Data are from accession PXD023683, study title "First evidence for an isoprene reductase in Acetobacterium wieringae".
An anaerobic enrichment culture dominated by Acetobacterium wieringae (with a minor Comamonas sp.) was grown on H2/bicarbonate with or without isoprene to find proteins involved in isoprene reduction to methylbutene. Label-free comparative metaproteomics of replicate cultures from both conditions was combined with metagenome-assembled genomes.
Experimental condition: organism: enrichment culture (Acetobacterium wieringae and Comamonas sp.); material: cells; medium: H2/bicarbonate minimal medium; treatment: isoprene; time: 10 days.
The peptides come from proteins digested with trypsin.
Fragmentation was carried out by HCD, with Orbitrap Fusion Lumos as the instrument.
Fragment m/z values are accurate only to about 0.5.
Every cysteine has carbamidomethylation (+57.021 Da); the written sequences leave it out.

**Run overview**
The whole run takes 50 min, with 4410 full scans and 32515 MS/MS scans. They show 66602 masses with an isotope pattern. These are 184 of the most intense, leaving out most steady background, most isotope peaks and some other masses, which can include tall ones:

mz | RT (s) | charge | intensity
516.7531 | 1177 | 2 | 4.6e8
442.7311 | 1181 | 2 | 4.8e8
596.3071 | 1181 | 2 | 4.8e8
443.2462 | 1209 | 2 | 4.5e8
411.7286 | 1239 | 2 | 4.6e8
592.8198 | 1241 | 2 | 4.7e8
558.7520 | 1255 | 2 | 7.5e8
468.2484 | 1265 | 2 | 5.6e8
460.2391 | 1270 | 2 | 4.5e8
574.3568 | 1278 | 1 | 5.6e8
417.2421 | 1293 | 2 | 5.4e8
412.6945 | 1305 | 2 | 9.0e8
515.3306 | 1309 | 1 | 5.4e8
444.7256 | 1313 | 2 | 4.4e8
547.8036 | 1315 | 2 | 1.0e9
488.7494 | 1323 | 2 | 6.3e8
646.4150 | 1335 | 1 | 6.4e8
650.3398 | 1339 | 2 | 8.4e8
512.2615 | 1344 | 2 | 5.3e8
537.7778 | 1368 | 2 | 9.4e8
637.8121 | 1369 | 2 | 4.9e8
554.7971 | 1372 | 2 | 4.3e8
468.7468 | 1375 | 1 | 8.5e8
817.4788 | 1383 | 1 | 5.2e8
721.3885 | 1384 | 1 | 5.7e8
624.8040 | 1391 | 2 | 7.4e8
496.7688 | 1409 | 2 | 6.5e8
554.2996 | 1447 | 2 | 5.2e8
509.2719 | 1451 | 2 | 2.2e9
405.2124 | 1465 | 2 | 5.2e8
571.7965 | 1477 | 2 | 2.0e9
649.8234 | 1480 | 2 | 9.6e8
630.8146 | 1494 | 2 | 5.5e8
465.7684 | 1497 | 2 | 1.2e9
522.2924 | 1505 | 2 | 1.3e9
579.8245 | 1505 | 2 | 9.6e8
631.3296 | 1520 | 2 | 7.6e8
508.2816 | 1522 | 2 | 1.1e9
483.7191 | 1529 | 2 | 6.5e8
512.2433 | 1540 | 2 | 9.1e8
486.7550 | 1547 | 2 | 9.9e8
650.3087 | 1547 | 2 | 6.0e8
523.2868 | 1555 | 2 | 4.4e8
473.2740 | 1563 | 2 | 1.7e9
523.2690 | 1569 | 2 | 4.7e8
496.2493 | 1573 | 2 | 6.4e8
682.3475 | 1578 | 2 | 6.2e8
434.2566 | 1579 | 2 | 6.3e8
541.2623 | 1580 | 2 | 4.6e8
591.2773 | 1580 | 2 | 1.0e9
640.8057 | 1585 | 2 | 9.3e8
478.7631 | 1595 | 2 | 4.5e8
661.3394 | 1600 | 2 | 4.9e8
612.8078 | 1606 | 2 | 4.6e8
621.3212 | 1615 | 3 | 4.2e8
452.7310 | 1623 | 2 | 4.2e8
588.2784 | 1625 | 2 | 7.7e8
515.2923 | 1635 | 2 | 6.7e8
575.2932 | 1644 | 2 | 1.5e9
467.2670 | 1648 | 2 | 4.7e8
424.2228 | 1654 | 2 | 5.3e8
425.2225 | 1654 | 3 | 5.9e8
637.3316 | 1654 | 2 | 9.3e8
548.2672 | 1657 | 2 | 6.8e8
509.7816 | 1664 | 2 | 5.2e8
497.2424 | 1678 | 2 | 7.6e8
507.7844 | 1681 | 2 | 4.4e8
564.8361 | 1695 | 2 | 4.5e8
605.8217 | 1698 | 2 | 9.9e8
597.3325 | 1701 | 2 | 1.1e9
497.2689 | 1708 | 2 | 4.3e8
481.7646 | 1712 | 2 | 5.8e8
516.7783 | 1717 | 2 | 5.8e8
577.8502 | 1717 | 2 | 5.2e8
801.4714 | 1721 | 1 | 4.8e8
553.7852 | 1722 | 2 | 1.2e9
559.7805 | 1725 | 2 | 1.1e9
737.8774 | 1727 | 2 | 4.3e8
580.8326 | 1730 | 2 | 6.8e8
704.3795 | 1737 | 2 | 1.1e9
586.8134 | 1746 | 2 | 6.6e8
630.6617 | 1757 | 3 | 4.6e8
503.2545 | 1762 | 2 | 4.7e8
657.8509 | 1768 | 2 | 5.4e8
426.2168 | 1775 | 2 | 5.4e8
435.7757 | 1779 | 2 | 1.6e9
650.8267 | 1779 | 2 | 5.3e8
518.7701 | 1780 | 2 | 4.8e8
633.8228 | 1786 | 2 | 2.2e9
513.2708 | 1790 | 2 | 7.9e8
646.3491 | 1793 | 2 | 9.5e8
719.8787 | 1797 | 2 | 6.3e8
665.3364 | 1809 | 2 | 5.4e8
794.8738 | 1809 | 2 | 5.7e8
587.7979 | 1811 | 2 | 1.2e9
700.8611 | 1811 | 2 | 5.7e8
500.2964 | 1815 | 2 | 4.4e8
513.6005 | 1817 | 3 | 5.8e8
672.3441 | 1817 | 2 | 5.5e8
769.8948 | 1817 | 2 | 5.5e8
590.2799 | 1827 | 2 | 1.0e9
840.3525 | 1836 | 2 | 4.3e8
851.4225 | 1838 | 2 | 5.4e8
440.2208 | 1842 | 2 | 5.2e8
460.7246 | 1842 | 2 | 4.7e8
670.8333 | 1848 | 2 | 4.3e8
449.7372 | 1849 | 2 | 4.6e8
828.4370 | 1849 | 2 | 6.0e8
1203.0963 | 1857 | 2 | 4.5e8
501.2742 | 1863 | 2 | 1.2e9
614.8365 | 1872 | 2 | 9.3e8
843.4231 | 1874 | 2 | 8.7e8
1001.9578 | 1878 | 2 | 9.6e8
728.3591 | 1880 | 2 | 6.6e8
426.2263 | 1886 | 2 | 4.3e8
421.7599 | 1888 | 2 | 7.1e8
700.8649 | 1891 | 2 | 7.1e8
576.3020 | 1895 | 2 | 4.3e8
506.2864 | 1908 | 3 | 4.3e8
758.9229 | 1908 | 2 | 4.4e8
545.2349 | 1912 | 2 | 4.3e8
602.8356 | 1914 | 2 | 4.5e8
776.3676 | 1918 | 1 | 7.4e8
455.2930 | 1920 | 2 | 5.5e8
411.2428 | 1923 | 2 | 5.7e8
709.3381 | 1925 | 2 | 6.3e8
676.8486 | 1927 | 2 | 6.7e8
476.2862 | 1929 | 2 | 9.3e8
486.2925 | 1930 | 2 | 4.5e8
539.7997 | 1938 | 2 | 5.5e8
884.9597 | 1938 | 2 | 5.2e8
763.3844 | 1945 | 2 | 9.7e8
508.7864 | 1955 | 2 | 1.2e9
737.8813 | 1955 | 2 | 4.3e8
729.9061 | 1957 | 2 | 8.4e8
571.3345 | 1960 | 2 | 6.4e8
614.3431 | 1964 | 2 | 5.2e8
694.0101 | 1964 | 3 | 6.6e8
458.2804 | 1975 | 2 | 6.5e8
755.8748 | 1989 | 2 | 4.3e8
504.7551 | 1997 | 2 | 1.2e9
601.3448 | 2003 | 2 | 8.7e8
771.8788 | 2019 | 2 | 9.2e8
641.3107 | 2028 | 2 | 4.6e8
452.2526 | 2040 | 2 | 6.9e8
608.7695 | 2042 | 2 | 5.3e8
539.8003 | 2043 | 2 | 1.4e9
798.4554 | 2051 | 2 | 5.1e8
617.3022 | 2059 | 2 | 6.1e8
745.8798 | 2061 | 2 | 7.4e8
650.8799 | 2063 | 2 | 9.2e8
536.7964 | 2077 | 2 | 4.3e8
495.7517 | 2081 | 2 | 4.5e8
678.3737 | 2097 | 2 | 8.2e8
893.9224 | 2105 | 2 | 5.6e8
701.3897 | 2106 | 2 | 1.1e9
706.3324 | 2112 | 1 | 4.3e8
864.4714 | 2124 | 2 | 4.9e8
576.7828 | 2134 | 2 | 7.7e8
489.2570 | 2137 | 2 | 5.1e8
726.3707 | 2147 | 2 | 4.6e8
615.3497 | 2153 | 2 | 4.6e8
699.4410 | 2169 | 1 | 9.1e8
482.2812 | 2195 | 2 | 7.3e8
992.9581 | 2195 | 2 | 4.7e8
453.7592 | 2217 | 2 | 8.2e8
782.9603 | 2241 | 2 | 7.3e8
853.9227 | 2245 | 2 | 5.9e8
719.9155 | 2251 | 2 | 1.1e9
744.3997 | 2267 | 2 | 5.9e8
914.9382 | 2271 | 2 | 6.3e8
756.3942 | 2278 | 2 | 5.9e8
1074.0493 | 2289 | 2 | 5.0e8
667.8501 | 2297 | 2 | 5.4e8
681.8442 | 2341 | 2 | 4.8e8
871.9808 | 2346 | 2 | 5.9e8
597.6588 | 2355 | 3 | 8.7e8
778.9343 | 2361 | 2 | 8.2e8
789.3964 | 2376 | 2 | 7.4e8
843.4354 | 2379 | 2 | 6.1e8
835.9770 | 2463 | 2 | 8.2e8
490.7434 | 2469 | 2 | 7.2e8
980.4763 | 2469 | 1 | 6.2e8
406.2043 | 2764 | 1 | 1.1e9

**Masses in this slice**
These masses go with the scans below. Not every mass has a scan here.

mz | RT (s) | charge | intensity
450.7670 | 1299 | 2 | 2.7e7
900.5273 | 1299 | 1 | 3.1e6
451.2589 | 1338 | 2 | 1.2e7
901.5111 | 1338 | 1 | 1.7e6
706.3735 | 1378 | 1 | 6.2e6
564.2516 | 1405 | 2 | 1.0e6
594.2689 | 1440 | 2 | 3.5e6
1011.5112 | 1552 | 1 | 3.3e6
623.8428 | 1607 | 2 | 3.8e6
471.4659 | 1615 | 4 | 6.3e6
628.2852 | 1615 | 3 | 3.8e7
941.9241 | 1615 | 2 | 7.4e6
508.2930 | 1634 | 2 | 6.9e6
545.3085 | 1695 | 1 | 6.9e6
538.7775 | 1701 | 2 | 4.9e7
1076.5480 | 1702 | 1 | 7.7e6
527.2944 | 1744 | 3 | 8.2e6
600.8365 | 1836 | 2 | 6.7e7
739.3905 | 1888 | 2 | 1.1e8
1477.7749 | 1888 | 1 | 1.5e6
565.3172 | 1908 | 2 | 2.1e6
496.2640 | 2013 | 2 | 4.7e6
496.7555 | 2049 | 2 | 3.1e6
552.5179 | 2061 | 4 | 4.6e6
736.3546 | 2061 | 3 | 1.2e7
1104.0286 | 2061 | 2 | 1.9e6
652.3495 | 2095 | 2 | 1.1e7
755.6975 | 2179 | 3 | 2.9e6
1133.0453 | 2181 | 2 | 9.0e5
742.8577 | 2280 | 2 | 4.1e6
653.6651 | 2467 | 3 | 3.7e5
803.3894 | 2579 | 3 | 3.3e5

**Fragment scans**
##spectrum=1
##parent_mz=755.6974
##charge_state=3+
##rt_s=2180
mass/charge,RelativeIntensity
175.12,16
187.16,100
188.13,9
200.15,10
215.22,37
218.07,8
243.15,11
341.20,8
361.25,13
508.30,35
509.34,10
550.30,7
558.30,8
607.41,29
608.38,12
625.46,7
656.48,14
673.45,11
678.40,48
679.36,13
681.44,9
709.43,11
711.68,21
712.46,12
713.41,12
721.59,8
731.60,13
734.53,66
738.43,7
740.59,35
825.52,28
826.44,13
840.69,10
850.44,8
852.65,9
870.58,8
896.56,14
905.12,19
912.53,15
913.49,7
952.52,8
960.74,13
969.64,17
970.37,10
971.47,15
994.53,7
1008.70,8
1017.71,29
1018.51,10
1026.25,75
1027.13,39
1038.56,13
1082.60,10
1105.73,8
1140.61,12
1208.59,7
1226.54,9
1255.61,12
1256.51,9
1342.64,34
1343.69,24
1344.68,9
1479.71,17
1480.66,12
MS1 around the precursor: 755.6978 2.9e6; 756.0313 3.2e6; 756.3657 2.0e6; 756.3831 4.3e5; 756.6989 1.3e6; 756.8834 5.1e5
Interpretation: TILEESLHSDNNSFAVFADR
Probability: 99%
Fragment annotation: 187.16 a2 | 1026.25 y18^2 | 678.40 y6 | 215.22 b2 | 508.30 y4 | 740.59 y13^2 | 1342.64 y12 | 607.41 y5 | 825.52 y7 | 1343.69 y12 isotope | 905.12 y16^2 | 969.64 y17^2 | 1479.71 y13 | 175.12 y1 | 912.53 y8 | 679.36 y6 isotope | 826.44 y7 isotope | 731.60 y13-18^2 | 361.25 y3 | 608.38 y5 isotope | 1255.61 y11 | 1480.66 y13 isotope | 1140.61 y10 | 673.45 b6 | 840.69 y15^2 | 509.34 y4 isotope | 1082.60 y19^2 | 1256.51 y11 isotope | 870.58 b16-18^2 | 558.30 a5 | 913.49 y8 isotope

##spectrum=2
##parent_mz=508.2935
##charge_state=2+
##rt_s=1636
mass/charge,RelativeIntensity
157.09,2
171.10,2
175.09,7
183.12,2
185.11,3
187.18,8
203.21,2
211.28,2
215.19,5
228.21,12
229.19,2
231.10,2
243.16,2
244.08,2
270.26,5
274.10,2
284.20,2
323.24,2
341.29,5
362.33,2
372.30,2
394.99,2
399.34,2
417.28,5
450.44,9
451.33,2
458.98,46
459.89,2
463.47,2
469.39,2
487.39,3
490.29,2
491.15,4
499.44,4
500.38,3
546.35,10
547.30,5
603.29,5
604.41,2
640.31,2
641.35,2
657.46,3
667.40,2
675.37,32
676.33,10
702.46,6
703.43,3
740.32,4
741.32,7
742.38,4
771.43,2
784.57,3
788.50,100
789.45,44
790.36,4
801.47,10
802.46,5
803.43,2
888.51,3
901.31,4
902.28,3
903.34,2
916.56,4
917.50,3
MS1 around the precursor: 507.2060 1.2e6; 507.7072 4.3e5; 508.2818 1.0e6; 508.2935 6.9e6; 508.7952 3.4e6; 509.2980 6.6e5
Interpretation: VKLEELER
Probability: 99%
Fragment annotation: 788.50 y6 | 458.98 y7^2 | 789.45 y6 isotope | 675.37 y5 | 228.21 b2 | 676.33 y5 isotope | 546.35 y4 | 175.09 y1 | 341.29 b3 | 417.28 y3 | 547.30 y4 isotope | 916.56 y7 | 499.44 prec-18^2 | 917.50 y7 isotope | 399.34 y3-18 | 323.24 b3-18

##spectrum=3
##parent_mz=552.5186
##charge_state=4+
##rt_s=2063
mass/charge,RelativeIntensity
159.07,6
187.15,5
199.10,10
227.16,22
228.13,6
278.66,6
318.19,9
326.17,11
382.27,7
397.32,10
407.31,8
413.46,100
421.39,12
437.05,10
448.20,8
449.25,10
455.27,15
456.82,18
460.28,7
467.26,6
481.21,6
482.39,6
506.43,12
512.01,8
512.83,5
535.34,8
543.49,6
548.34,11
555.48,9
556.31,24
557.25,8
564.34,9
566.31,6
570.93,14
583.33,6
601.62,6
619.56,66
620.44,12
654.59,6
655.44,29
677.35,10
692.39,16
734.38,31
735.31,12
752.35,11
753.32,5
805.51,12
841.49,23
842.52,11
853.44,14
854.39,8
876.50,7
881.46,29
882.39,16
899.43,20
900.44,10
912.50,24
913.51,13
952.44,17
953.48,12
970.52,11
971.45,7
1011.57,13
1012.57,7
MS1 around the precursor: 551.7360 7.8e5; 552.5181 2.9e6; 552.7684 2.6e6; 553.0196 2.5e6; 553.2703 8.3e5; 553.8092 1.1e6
Interpretation: EAEHVEGFAPEVAWVTHGGGK
Probability: 99%
Fragment annotation: 413.46 y12^3 | 619.56 y12^2 | 734.38 b7-18 | 881.46 b8-18 | 655.44 y7 | 556.31 y6 | 912.50 y9 | 841.49 y8 | 899.43 b8 | 456.82 y9^2 | 952.44 b9-18 | 882.39 b8-18 isotope | 455.27 y5 | 570.93 y11^2 | 913.51 y9 isotope | 1011.57 y10 | 506.43 y10^2 | 421.39 y8^2 | 735.31 b7-18 isotope | 953.48 b9-18 isotope | 970.52 b9 | 842.52 y8 isotope | 752.35 b7 | 900.44 b8 isotope | 449.25 b4-18 | 677.35 b6-18 | 318.19 y4 | 557.25 y6 isotope | 1012.57 y10 isotope | 971.45 b9 isotope | 159.07 imm(W) | 278.66 y6^2 | 467.26 b4 | 566.31 b5 | 187.15 y2-17 | 753.32 b7 isotope

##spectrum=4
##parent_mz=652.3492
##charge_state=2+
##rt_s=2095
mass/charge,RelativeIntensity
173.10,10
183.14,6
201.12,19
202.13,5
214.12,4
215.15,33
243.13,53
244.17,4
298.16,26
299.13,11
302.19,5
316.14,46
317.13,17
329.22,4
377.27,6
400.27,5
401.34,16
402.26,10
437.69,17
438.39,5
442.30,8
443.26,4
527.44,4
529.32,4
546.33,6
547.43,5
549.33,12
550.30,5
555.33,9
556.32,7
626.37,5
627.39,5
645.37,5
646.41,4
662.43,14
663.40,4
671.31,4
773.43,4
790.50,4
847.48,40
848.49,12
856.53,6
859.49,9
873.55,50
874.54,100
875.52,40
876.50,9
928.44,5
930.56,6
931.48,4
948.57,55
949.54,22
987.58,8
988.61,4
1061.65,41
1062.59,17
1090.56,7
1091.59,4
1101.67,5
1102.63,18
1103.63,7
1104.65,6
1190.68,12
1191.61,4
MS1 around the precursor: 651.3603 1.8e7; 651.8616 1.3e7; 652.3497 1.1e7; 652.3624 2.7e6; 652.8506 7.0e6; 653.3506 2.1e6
Interpretation: IEITGQLGDVMK
Probability: 99%
Fragment annotation: 948.57 y9 | 243.13 b2 | 1061.65 y10 | 847.48 y8 | 215.15 a2 | 949.54 y9 isotope | 1062.59 y10 isotope | 662.43 y6 | 549.33 y5 | 848.49 y8 isotope | 1190.68 y11 | 930.56 y9-18 | 377.27 y3 | 645.37 y6-17 | 550.30 y5 isotope | 773.43 y7-17 | 790.50 y7 | 663.40 y6 isotope | 1191.61 y11 isotope

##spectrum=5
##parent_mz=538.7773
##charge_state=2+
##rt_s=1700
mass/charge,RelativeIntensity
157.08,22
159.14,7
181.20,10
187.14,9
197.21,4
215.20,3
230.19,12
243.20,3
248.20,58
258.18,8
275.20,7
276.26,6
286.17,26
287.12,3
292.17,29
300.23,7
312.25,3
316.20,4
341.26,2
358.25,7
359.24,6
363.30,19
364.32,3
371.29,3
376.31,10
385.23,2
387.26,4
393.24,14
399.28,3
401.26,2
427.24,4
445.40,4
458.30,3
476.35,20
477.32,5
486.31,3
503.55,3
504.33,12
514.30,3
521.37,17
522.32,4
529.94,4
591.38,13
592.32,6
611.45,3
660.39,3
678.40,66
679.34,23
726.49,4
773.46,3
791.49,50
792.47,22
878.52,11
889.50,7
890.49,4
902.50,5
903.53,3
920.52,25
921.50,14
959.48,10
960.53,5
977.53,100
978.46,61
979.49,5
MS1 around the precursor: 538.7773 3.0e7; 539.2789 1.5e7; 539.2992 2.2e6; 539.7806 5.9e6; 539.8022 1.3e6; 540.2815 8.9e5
Interpretation: VGELSDLSEK
Probability: 99%
Fragment annotation: 977.53 y9 | 678.40 y6 | 978.46 y9 isotope | 791.49 y7 | 286.17 b3 | 920.52 y8 | 679.34 y6 isotope | 157.08 b2 | 792.47 y7 isotope | 476.35 y4 | 363.30 y3 | 921.50 y8 isotope | 591.38 y5 | 959.48 y9-18 | 258.18 a3 or y2-18 | 592.32 y5 isotope | 276.26 y2 | 477.32 y4 isotope | 529.94 prec-18^2 | 371.29 a4 | 660.39 y6-18 | 486.31 b5 | 399.28 b4 | 364.32 y3 isotope

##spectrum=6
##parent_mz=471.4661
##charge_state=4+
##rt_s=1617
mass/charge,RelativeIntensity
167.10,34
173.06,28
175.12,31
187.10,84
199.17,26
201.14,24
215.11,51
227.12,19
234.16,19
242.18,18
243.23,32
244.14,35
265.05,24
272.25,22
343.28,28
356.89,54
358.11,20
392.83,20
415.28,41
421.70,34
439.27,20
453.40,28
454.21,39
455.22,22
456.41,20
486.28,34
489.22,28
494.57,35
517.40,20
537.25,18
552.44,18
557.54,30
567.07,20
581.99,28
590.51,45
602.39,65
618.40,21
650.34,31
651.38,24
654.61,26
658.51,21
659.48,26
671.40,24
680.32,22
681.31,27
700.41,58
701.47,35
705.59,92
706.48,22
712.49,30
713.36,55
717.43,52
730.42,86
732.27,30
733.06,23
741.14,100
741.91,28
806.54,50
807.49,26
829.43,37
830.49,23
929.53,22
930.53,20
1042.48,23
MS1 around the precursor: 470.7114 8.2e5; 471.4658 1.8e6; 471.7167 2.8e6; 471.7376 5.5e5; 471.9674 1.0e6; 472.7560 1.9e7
Interpretation: AAEMATEHLEENAAHMK
Probability: 99%
Fragment annotation: 741.14 y13^2 | 705.59 y12^2 | 806.54 y14^2 | 590.51 y10^2 | 415.28 y3 | 244.14 a3 | 494.57 y13^3 | 486.28 y4 | 671.40 y6 | 1042.48 y9 | 272.25 b3 | 929.53 y8

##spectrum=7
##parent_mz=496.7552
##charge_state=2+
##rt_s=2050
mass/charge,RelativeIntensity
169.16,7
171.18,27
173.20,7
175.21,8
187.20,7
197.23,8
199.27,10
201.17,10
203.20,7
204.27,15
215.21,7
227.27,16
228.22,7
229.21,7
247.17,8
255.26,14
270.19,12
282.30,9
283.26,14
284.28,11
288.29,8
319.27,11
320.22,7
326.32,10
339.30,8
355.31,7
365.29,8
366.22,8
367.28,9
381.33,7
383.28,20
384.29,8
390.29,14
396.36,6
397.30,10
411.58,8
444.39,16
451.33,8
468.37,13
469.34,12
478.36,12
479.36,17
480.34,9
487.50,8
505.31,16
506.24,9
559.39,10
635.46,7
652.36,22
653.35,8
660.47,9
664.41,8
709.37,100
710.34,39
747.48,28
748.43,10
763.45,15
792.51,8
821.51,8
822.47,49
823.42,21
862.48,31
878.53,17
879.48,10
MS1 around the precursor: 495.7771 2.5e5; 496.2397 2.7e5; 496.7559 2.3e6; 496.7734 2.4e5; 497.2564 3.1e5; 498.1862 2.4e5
Interpretation: GLLGFDAN(+0.98)GK
Probability: 98%
Fragment annotation: 709.37 y7 | 822.47 y8 | 710.34 y7 isotope | 171.18 b2 | 652.36 y6 | 823.42 y8 isotope | 505.31 y5 | 204.27 y2 | 390.29 y4 | 468.37 y9^2 | 284.28 b3 | 319.27 y3 | 653.35 y6 isotope | 355.31 y7^2 | 187.20 y2-17

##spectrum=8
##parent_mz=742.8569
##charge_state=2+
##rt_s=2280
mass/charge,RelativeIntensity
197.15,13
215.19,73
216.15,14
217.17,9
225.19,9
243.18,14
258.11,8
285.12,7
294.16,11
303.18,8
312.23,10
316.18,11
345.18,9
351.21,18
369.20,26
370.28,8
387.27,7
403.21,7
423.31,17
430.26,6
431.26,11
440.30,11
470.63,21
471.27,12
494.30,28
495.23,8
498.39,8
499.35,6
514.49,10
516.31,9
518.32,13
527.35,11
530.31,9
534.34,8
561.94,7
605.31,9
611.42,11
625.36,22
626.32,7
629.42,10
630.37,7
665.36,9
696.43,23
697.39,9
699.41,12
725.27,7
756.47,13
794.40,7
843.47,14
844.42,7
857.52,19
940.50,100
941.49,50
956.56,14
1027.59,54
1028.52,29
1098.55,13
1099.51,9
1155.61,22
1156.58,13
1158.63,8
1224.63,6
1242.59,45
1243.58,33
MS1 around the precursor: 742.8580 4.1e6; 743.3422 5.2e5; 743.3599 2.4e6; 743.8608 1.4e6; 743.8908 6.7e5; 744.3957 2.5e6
Interpretation: ELSGASPFAMAFEK
Probability: 99%
Fragment annotation: 940.50 y8 | 215.19 a2 | 1027.59 y9 | 941.49 y8 isotope | 1242.59 y12 | 1243.58 y12 isotope | 1028.52 y9 isotope | 494.30 y4 | 369.20 b4-18 | 696.43 y6 | 625.36 y5 | 1155.61 y11 | 423.31 y3 | 843.47 y7 | 243.18 b2 | 1098.55 y10 | 1156.58 y11 isotope | 527.35 b6-18 | 440.30 b5-18 | 514.49 y9^2 | 312.23 b3-18 | 697.39 y6 isotope | 225.19 b2-18 | 1099.51 y10 isotope | 495.23 y4 isotope | 370.28 b4-18 isotope | 626.32 y5 isotope | 387.27 b4 | 844.42 y7 isotope | 430.26 a5 | 1224.63 y12-18

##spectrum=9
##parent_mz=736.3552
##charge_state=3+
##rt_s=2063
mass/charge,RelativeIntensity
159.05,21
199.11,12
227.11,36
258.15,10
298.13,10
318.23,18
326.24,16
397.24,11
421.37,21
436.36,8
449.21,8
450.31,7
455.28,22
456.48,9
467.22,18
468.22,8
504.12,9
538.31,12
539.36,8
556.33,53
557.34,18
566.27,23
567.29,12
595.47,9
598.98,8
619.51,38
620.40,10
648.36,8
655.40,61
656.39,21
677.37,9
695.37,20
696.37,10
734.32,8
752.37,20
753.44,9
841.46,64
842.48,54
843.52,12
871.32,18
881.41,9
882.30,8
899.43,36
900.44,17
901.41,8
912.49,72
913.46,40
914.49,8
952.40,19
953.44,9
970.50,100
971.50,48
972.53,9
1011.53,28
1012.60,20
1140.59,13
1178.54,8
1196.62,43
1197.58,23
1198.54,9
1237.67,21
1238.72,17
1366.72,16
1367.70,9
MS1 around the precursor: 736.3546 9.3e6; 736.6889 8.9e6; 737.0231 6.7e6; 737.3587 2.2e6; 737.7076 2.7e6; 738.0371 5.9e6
The same neutral mass as scan 3, at another charge and at about the same time. Shared peaks include scan 3's y5, y6, y7, y8, y8^2, y9, y10 and y12^2.
Interpretation: EAEHVEGFAPEVAWVTHGGGK
Probability: 99%
Fragment annotation: 970.50 b9 | 912.49 y9 | 841.46 y8 | 655.40 y7 | 556.33 y6 | 971.50 b9 isotope | 1196.62 b11 | 913.46 y9 isotope | 619.51 y12^2 | 899.43 b8 | 1011.53 y10 | 566.27 b5 | 1197.58 b11 isotope | 455.28 y5 | 1237.67 y12 | 421.37 y8^2 | 159.05 imm(W) | 656.39 y7 isotope | 752.37 b7 | 695.37 b6 | 1012.60 y10 isotope | 952.40 b9-18 | 318.23 y4 | 871.32 y17^2 | 467.22 b4 | 557.34 y6 isotope | 1238.72 y12 isotope | 900.44 b8 isotope | 1366.72 b13 | 1140.59 y11 | 538.31 y6-18 or a5 | 696.37 b6 isotope | 953.44 b9-18 isotope | 1367.70 b13 isotope | 677.37 b6-18 | 753.44 b7 isotope | 881.41 b8-18 | 1178.54 b11-18 | 734.32 b7-18 | 449.21 b4-18 | 648.36 b12^2 | 598.98 b11^2

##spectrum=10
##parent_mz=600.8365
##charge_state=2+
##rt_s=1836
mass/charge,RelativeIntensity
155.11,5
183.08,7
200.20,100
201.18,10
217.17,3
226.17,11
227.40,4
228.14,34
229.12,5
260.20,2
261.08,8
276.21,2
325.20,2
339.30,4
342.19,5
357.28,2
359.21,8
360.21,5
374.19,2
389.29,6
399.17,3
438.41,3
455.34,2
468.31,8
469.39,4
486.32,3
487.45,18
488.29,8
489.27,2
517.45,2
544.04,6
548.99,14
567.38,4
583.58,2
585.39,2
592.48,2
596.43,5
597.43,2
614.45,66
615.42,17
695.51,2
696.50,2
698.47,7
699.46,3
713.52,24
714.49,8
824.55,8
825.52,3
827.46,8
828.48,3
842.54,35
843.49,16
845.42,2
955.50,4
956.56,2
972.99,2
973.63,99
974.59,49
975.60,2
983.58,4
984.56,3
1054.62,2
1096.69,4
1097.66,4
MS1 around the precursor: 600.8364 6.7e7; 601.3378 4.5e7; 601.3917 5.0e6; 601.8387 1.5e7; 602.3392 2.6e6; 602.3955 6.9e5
Interpretation: NIMEVPKLEK
Probability: 99%
Fragment annotation: 200.20 a2 | 973.63 y8 | 614.45 y5 | 974.59 y8 isotope | 842.54 y7 | 228.14 b2 | 713.52 y6 | 487.45 y8^2 | 615.42 y5 isotope | 843.49 y7 isotope | 714.49 y6 isotope | 488.29 b4 | 824.55 y7-18 | 359.21 b3 | 389.29 y3 | 544.04 y9^2 | 596.43 y5-18 | 342.19 b3-17 | 955.50 y8-18 | 276.21 y2 | 696.50 y6-17 | 695.51 y6-18 | 517.45 y4 | 1054.62 b9 | 489.27 b4 isotope

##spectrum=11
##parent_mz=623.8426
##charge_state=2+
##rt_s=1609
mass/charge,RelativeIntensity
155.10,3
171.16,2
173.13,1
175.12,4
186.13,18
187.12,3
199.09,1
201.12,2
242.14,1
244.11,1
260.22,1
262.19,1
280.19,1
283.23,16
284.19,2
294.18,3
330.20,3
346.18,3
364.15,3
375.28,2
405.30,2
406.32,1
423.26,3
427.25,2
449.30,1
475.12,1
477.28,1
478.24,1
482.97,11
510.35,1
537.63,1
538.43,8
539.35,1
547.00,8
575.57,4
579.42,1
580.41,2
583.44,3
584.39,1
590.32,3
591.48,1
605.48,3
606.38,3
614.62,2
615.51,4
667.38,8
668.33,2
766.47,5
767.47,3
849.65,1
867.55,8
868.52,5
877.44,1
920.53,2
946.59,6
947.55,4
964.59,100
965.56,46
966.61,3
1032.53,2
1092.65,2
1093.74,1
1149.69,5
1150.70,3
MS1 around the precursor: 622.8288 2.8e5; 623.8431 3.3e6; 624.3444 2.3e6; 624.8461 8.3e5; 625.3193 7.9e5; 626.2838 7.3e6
Interpretation: PGKPTVEYLSR
Probability: 99%
Fragment annotation: 964.59 y8 | 965.56 y8 isotope | 283.23 b3 | 482.97 y8^2 | 867.55 y7 | 547.00 y9^2 | 667.38 y5 | 538.43 y4 | 946.59 y8-18 | 766.47 y6 | 868.52 y7 isotope | 1149.69 y10 | 175.12 y1 | 575.57 y10^2 | 155.10 b2 | 767.47 y6 isotope | 1150.70 y10 isotope | 668.33 y5 isotope | 539.35 y4 isotope

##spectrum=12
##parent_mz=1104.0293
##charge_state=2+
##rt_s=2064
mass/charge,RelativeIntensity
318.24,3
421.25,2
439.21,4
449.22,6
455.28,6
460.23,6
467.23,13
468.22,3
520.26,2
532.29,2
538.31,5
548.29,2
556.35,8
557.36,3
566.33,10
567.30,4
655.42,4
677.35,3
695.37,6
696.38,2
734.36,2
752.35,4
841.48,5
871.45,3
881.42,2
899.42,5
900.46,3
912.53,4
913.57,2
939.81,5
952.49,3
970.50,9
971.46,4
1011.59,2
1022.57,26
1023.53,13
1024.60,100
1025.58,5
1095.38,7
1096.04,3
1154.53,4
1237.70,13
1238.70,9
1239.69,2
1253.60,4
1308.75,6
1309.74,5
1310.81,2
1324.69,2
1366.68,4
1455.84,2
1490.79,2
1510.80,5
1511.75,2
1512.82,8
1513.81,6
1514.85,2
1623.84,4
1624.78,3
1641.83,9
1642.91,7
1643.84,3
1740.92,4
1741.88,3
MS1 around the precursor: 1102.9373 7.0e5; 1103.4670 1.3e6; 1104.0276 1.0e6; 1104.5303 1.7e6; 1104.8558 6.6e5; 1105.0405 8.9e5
The same neutral mass as scan 9, at another charge and at about the same time. Shared peaks include scan 9's y4, y5, y6, y7, y8, y9, y10 and y12.
Interpretation: EAEHVEGFAPEVAWVTHGGGK
Probability: 99%
Fragment annotation: 1237.70 y12 | 467.23 b4 | 566.33 b5 | 1641.83 y16 | 1238.70 y12 isotope | 970.50 b9 | 556.35 y6 | 1512.82 y15 | 1642.91 y16 isotope | 1308.75 y13 | 1513.81 y15 isotope | 695.37 b6 | 449.22 b4-18 | 455.28 y5 | 899.42 b8 | 841.48 y8 | 1309.74 y13 isotope | 655.42 y7 | 439.21 a4 | 752.35 b7 | 1366.68 b13 | 1740.92 y17 | 567.30 b5 isotope | 971.46 b9 isotope | 912.53 y9 | 468.22 b4 isotope | 318.24 y4 | 952.49 b9-18 | 1741.88 y17 isotope | 871.45 a8 | 557.36 y6 isotope | 900.46 b8 isotope | 677.35 b6-18 | 696.38 b6 isotope | 913.57 y9 isotope | 548.29 b5-18 | 1455.84 y14 | 734.36 b7-18 | 1011.59 y10 | 881.42 b8-18

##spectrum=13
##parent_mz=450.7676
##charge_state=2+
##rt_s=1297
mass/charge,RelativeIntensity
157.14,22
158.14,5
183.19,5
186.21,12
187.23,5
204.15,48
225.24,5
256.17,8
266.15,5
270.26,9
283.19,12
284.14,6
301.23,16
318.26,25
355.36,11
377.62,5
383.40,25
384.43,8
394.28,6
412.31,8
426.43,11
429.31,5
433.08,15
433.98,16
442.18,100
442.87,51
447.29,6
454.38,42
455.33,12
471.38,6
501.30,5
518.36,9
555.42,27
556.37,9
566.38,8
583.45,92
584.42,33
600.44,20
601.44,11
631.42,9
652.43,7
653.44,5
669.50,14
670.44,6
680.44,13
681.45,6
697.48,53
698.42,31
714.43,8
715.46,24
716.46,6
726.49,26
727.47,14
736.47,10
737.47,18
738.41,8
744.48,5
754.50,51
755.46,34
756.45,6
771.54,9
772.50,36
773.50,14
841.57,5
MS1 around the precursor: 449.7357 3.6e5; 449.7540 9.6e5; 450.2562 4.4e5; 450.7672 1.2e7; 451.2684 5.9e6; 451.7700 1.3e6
Interpretation: RILAENGK
Probability: 99%
Fragment annotation: 442.18 prec-18^2 | 583.45 b5 | 697.48 b6 | 754.50 b7 | 204.15 y2 | 454.38 b4 | 584.42 b5 isotope | 698.42 b6 isotope | 555.42 a5 | 726.49 y7-18 or a7 | 318.26 y3 | 383.40 b3 | 737.47 b7-17 | 301.23 y3-17 | 669.50 a6 | 680.44 b6-17 | 455.33 b4 isotope | 186.21 y2-18 | 355.36 a3 | 426.43 a4 | 736.47 b7-18 | 518.36 y5 | 270.26 b2 | 631.42 y6 | 566.38 b5-17 | 384.43 b3 isotope | 738.41 b7-17 isotope | 447.29 y4 | 681.45 b6-17 isotope | 429.31 y4-18 | 744.48 y7 | 501.30 y5-17

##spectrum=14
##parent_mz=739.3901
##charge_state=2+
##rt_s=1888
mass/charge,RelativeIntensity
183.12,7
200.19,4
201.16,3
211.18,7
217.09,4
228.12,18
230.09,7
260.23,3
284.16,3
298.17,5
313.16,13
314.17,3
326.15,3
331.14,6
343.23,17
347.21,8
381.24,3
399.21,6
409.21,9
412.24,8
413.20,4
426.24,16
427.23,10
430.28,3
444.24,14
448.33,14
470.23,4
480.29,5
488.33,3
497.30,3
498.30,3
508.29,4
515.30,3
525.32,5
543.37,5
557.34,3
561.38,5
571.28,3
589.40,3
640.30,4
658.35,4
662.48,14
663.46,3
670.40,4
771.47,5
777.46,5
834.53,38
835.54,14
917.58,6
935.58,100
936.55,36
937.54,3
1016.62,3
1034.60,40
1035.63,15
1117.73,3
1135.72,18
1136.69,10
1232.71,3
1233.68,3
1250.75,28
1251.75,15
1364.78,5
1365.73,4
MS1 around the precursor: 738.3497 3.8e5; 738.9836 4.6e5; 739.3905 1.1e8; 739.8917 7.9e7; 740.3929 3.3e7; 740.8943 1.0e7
Interpretation: LNDTVTGDTLTSIK
Probability: 99%
Fragment annotation: 935.58 y9 | 1034.60 y10 | 834.53 y8 | 936.55 y9 isotope | 1250.75 y12 | 228.12 b2 | 1135.72 y11 | 343.23 b3 | 426.24 b4-18 | 1035.63 y10 isotope | 1251.75 y12 isotope | 835.54 y8 isotope | 448.33 y4 | 662.48 y6 | 444.24 b4 | 1136.69 y11 isotope | 347.21 y3 | 211.18 b2-17 | 561.38 y5 | 777.46 y7 | 525.32 b5-18 | 1364.78 y13 | 200.19 a2 | 1365.73 y13 isotope | 1233.68 y12-17 | 326.15 b3-17 | 1232.71 y12-18 | 430.28 y4-18 | 515.30 a5 | 1016.62 y10-18 | 663.46 y6 isotope | 1117.73 y11-18 | 260.23 y2

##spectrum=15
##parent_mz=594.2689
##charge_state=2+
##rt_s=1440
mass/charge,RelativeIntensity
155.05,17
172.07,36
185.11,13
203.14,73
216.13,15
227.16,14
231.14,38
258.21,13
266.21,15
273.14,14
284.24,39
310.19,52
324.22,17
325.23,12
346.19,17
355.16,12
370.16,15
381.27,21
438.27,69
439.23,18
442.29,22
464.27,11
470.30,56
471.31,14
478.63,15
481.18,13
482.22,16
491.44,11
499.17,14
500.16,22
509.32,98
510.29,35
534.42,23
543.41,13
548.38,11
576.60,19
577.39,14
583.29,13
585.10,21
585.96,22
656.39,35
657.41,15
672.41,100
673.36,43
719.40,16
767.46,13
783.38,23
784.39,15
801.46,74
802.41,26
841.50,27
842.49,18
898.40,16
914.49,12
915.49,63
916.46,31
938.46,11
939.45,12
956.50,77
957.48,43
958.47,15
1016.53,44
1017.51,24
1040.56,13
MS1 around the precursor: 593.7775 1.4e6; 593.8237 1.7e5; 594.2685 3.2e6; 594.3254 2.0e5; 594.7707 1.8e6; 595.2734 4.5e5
Interpretation: GNTNEYAGAYK
Probability: 99%
Fragment annotation: 672.41 y6 | 509.32 y5 | 801.46 y7 | 438.27 y4 | 915.49 y8 | 310.19 y2 | 1016.53 y9 | 673.36 y6 isotope | 172.07 b2 | 510.29 y5 isotope | 916.46 y8 isotope | 802.41 y7 isotope | 1017.51 y9 isotope | 783.38 y7-18 | 381.27 y3 | 439.23 y4 isotope | 155.05 b2-17 | 898.40 y8-17 | 370.16 b4-17 | 273.14 b3 | 499.17 b5-17

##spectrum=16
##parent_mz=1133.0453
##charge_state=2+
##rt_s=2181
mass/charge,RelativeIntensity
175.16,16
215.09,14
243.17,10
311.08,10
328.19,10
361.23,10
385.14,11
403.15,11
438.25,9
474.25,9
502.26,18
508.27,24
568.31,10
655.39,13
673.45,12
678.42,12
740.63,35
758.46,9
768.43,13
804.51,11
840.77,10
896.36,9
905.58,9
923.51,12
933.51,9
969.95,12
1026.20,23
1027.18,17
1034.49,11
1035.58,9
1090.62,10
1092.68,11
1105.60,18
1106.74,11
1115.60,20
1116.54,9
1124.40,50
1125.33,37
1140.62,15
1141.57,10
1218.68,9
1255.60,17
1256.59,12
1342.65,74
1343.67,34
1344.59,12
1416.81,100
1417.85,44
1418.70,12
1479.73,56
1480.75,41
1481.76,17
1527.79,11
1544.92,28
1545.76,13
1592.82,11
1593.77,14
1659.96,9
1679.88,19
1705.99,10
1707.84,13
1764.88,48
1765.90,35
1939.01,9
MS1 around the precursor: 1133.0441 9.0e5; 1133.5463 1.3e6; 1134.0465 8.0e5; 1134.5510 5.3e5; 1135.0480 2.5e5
Same neutral mass as scan 1, at another charge and at about the same time. Recurring here: scan 1's y6, y10, y11, y12, y13, y13^2, y15^2 and y18^2.
Interpretation: TILEESLHSDNNSFAVFADR
Probability: 99%
Fragment annotation: 1342.65 y12 | 1479.73 y13 | 1124.40 prec-18^2 | 1480.75 y13 isotope | 740.63 y13^2 | 1343.67 y12 isotope | 508.27 y4 | 1026.20 y18^2 | 1679.88 y15 | 1255.60 y11 | 175.16 y1 | 1140.62 y10 | 215.09 b2 | 768.43 b7-18 | 655.39 b6-18 | 673.45 b6 | 923.51 b8 | 1256.59 y11 isotope | 678.42 y6 | 1592.82 y14 | 361.23 y3 | 840.77 y15^2 | 1141.57 y10 isotope | 568.31 b5-18 | 328.19 b3 | 905.58 b8-18 | 758.46 a7

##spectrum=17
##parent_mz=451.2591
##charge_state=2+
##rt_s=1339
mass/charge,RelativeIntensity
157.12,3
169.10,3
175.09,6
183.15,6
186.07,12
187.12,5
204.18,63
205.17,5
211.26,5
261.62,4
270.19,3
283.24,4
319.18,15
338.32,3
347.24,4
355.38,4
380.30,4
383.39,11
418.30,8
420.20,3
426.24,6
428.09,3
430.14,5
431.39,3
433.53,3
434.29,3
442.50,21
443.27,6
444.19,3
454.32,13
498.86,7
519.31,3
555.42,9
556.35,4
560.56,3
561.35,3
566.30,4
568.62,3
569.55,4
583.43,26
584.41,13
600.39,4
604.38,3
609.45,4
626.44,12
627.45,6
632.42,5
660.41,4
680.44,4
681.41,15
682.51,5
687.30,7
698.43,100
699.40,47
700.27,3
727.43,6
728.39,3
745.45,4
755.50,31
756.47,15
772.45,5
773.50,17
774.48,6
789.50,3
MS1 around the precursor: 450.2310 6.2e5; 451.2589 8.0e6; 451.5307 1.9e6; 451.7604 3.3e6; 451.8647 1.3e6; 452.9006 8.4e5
Compared with scan 13, this peptide measures about 0.98 Da heavier. Shared peaks include scan 13's b2, b3, b4, b5 and y2.
Interpretation: RILAEN(+0.98)GK
Probability: 99%
Fragment annotation: 698.43 b6 | 204.18 y2 | 699.40 b6 isotope | 755.50 b7 | 583.43 b5 | 442.50 prec-18^2 | 756.47 b7 isotope | 681.41 b6-17 | 319.18 y3 | 454.32 b4 | 584.41 b5 isotope | 383.39 b3 | 555.42 a5 | 682.51 b6-17 isotope | 632.42 y6 | 566.30 b5-17 | 680.44 b6-18 | 745.45 y7 | 355.38 a3 | 270.19 b2 | 519.31 y5

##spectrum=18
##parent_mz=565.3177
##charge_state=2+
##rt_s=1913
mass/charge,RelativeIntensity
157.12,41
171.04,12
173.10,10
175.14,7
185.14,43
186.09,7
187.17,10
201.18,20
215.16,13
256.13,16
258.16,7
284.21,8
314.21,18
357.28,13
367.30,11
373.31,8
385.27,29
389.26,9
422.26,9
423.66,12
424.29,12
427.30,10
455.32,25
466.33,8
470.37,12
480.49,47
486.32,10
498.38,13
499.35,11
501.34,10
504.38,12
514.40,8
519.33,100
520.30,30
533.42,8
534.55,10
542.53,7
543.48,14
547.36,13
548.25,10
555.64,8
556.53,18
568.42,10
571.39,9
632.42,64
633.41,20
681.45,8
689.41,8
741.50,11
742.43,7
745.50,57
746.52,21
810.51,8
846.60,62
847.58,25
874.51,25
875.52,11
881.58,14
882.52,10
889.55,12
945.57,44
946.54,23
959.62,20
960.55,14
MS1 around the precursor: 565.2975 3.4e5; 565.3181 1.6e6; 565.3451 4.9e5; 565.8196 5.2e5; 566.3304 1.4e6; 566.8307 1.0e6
Interpretation: ALAEILPM(+15.99)QK
Probability: 99%
Fragment annotation: 519.33 y4 | 632.42 y5 | 745.50 y6 | 945.57 y8 | 185.14 b2 | 157.12 a2 | 520.30 y4 isotope | 385.27 b4 | 874.51 y7 | 946.54 y8 isotope | 746.52 y6 isotope | 633.41 y5 isotope | 556.53 prec-18^2 | 256.13 b3 | 357.28 a4 | 498.38 b5 | 470.37 a5 | 875.52 y7 isotope | 367.30 b4-18 | 501.34 y4-18 | 422.26 y3 | 373.31 y6^2 | 258.16 y2-17

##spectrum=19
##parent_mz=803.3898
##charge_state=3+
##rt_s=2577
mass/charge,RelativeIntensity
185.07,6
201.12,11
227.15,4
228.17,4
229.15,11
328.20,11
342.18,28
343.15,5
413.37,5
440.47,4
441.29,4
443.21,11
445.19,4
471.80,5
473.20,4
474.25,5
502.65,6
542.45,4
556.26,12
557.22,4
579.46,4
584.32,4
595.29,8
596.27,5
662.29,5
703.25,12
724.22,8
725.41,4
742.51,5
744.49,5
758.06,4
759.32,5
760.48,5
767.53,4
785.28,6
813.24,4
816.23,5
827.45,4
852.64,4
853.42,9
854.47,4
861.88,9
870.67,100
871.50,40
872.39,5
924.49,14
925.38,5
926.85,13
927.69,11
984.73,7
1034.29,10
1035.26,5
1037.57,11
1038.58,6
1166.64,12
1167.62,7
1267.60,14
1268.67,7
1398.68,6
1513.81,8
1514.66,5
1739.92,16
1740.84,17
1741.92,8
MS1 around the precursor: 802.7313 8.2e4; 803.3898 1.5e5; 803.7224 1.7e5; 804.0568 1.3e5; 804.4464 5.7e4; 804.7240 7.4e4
Interpretation: IDIVDIPEDMTELAEEYREK
Probability: 99%
Fragment annotation: 870.67 y14^2 | 342.18 b3 | 1740.84 y14 isotope | 1739.92 y14 | 1267.60 y10 | 924.49 y7 | 926.85 y15^2 | 1166.64 y9 | 556.26 b5 | 229.15 b2 | 1037.57 y8 | 201.12 a2 | 1034.29 y17^2 | 853.42 y6 | 861.88 y14-17^2 or y14-18^2 | 595.29 y4 | 1513.81 y12 | 1268.67 y10 isotope | 1167.62 y9 isotope | 984.73 y16^2 | 1038.58 y8 isotope | 1398.68 y11 | 1514.66 y12 isotope | 925.38 y7 isotope | 413.37 a4 | 557.22 b5 isotope | 854.47 y6 isotope | 441.29 b4

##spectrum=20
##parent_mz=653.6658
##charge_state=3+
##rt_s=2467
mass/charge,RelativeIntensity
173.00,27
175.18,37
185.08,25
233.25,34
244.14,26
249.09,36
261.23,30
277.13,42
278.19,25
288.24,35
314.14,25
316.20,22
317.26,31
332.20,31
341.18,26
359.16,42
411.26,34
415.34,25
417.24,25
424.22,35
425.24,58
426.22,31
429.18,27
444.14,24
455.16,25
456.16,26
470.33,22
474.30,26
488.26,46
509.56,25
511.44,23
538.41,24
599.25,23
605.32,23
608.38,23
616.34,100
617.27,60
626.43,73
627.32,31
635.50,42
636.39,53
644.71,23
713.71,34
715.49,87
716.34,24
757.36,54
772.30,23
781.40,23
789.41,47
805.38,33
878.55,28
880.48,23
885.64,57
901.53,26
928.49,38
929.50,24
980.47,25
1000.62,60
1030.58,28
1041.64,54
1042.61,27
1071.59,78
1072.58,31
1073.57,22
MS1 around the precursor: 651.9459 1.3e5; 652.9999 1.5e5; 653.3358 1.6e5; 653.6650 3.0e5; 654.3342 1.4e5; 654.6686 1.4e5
Interpretation: DGEATPAFVADGLVQEAIR
Probability: 99%
Fragment annotation: 616.34 y5 | 715.49 y6 | 1071.59 y10 | 1000.62 y9 | 885.64 y8 | 789.41 b8 | 488.26 y4 | 359.16 y3 | 175.18 y1 | 288.24 y2 | 1072.58 y10 isotope | 173.00 b2 | 341.18 y3-18 | 456.16 b5-18 | 474.30 b5 | 716.34 y6 isotope | 470.33 y4-18

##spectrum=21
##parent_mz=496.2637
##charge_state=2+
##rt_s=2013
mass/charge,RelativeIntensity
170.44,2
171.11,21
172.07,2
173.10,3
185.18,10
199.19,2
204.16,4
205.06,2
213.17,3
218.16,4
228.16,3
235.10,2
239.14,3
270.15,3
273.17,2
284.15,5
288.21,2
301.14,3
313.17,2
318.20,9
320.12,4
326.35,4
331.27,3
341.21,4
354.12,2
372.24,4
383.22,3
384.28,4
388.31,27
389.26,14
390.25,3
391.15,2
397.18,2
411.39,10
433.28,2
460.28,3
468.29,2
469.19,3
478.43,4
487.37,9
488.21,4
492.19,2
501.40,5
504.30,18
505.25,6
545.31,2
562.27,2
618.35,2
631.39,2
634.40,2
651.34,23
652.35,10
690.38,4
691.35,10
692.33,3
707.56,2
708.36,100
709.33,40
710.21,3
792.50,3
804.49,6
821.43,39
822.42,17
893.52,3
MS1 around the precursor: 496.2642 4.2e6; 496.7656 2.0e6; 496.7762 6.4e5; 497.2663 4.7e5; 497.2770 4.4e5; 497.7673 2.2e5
Relative to scan 7, this peptide measures about 0.98 Da lighter. The peaks in common include scan 7's b2, b3 and y2.
Interpretation: GLLGFDANGK
Probability: 99%
Fragment annotation: 708.36 y7 | 709.33 y7 isotope | 821.43 y8 | 651.34 y6 | 171.11 b2 | 504.30 y5 | 822.42 y8 isotope | 389.26 y4 | 691.35 y7-17 | 652.35 y6 isotope | 411.39 y8^2 | 318.20 y3 | 487.37 prec-18^2 | 505.25 y5 isotope | 804.49 y8-17 | 284.15 b3 | 372.24 y4-17 | 341.21 b4 | 204.16 y2 | 690.38 y7-18 | 301.14 y3-17 | 390.25 y4 isotope | 692.33 y7-17 isotope | 460.28 a5 | 634.40 y6-17

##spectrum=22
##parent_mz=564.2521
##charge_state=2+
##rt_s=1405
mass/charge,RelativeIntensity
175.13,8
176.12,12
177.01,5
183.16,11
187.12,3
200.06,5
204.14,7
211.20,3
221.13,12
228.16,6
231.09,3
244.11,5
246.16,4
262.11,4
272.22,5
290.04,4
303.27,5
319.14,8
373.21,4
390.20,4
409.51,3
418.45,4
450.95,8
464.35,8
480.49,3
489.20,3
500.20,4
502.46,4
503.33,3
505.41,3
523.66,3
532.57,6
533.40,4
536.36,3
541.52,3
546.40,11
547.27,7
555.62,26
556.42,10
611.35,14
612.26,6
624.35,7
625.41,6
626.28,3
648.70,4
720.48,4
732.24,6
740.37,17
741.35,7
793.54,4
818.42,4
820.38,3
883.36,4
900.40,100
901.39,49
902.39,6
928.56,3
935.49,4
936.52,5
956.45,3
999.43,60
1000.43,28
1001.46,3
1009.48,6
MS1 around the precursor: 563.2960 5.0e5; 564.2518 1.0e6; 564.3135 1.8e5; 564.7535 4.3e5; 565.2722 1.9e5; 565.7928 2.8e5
Interpretation: KVCEFCER
Probability: 99%
Fragment annotation: 900.40 y6 | 999.43 y7 | 901.39 y6 isotope | 1000.43 y7 isotope | 555.62 prec-18^2 | 740.37 y5 | 611.35 y4 | 450.95 y6^2 | 175.13 y1 | 464.35 y3 | 741.35 y5 isotope | 228.16 b2 | 612.26 y4 isotope | 935.49 b7-18 | 883.36 y6-17 | 211.20 b2-17

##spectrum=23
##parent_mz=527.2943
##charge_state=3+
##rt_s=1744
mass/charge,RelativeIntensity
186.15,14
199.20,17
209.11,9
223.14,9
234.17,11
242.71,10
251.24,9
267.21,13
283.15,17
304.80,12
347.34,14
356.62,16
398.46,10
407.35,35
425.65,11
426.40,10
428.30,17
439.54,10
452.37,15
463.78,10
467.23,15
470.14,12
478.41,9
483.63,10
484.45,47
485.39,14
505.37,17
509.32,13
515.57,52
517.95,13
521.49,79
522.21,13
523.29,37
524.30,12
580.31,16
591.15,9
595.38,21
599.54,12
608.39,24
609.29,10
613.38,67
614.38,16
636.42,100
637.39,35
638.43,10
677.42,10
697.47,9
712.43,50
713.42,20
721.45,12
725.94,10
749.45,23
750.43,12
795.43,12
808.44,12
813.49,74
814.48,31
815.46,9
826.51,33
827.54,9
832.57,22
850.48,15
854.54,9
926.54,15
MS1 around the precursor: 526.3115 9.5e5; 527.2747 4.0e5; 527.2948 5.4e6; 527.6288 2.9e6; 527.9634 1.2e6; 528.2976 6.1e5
Interpretation: EPGKEILTVEHLSK
Probability: 99%
Fragment annotation: 636.42 b6-18 | 521.49 prec-18^3 | 813.49 y7 | 613.38 y5 | 712.43 y6 | 484.45 y4 or b9^2 | 523.29 b5-18 | 637.39 b6-18 isotope | 407.35 y7^2 | 814.48 y7 isotope | 595.38 y5-18 | 713.42 y6 isotope | 199.20 a2 | 614.38 y5 isotope | 926.54 y8 | 347.34 y3 | 524.30 b5-18 isotope | 234.17 y2 | 725.94 y13^2 | 677.42 y12^2 | 463.78 y8^2 | 209.11 b2-18

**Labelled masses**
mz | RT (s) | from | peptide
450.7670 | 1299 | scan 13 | RILAENGK
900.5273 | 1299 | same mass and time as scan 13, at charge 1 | RILAENGK
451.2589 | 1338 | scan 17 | RILAEN(+0.98)GK
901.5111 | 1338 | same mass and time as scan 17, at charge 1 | RILAEN(+0.98)GK
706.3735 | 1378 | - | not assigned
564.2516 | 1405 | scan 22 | KVCEFCER
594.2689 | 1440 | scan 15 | GNTNEYAGAYK
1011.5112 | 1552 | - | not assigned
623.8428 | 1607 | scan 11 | PGKPTVEYLSR
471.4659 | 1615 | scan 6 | AAEMATEHLEENAAHMK
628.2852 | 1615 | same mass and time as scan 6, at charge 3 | AAEMATEHLEENAAHMK
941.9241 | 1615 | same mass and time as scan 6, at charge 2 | AAEMATEHLEENAAHMK
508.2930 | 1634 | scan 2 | VKLEELER
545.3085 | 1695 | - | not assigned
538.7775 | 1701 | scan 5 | VGELSDLSEK
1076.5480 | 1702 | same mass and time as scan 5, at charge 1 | VGELSDLSEK
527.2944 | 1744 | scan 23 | EPGKEILTVEHLSK
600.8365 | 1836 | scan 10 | NIMEVPKLEK
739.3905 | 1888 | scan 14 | LNDTVTGDTLTSIK
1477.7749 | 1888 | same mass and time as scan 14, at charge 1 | LNDTVTGDTLTSIK
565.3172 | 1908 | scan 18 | ALAEILPM(+15.99)QK
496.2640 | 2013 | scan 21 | GLLGFDANGK
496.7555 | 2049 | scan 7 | GLLGFDAN(+0.98)GK
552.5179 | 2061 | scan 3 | EAEHVEGFAPEVAWVTHGGGK
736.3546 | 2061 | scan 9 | EAEHVEGFAPEVAWVTHGGGK
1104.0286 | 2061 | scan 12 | EAEHVEGFAPEVAWVTHGGGK
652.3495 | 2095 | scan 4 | IEITGQLGDVMK
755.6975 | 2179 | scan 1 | TILEESLHSDNNSFAVFADR
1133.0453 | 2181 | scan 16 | TILEESLHSDNNSFAVFADR
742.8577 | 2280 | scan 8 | ELSGASPFAMAFEK
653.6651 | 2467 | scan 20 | DGEATPAFVADGLVQEAIR
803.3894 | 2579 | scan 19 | IDIVDIPEDMTELAEEYREK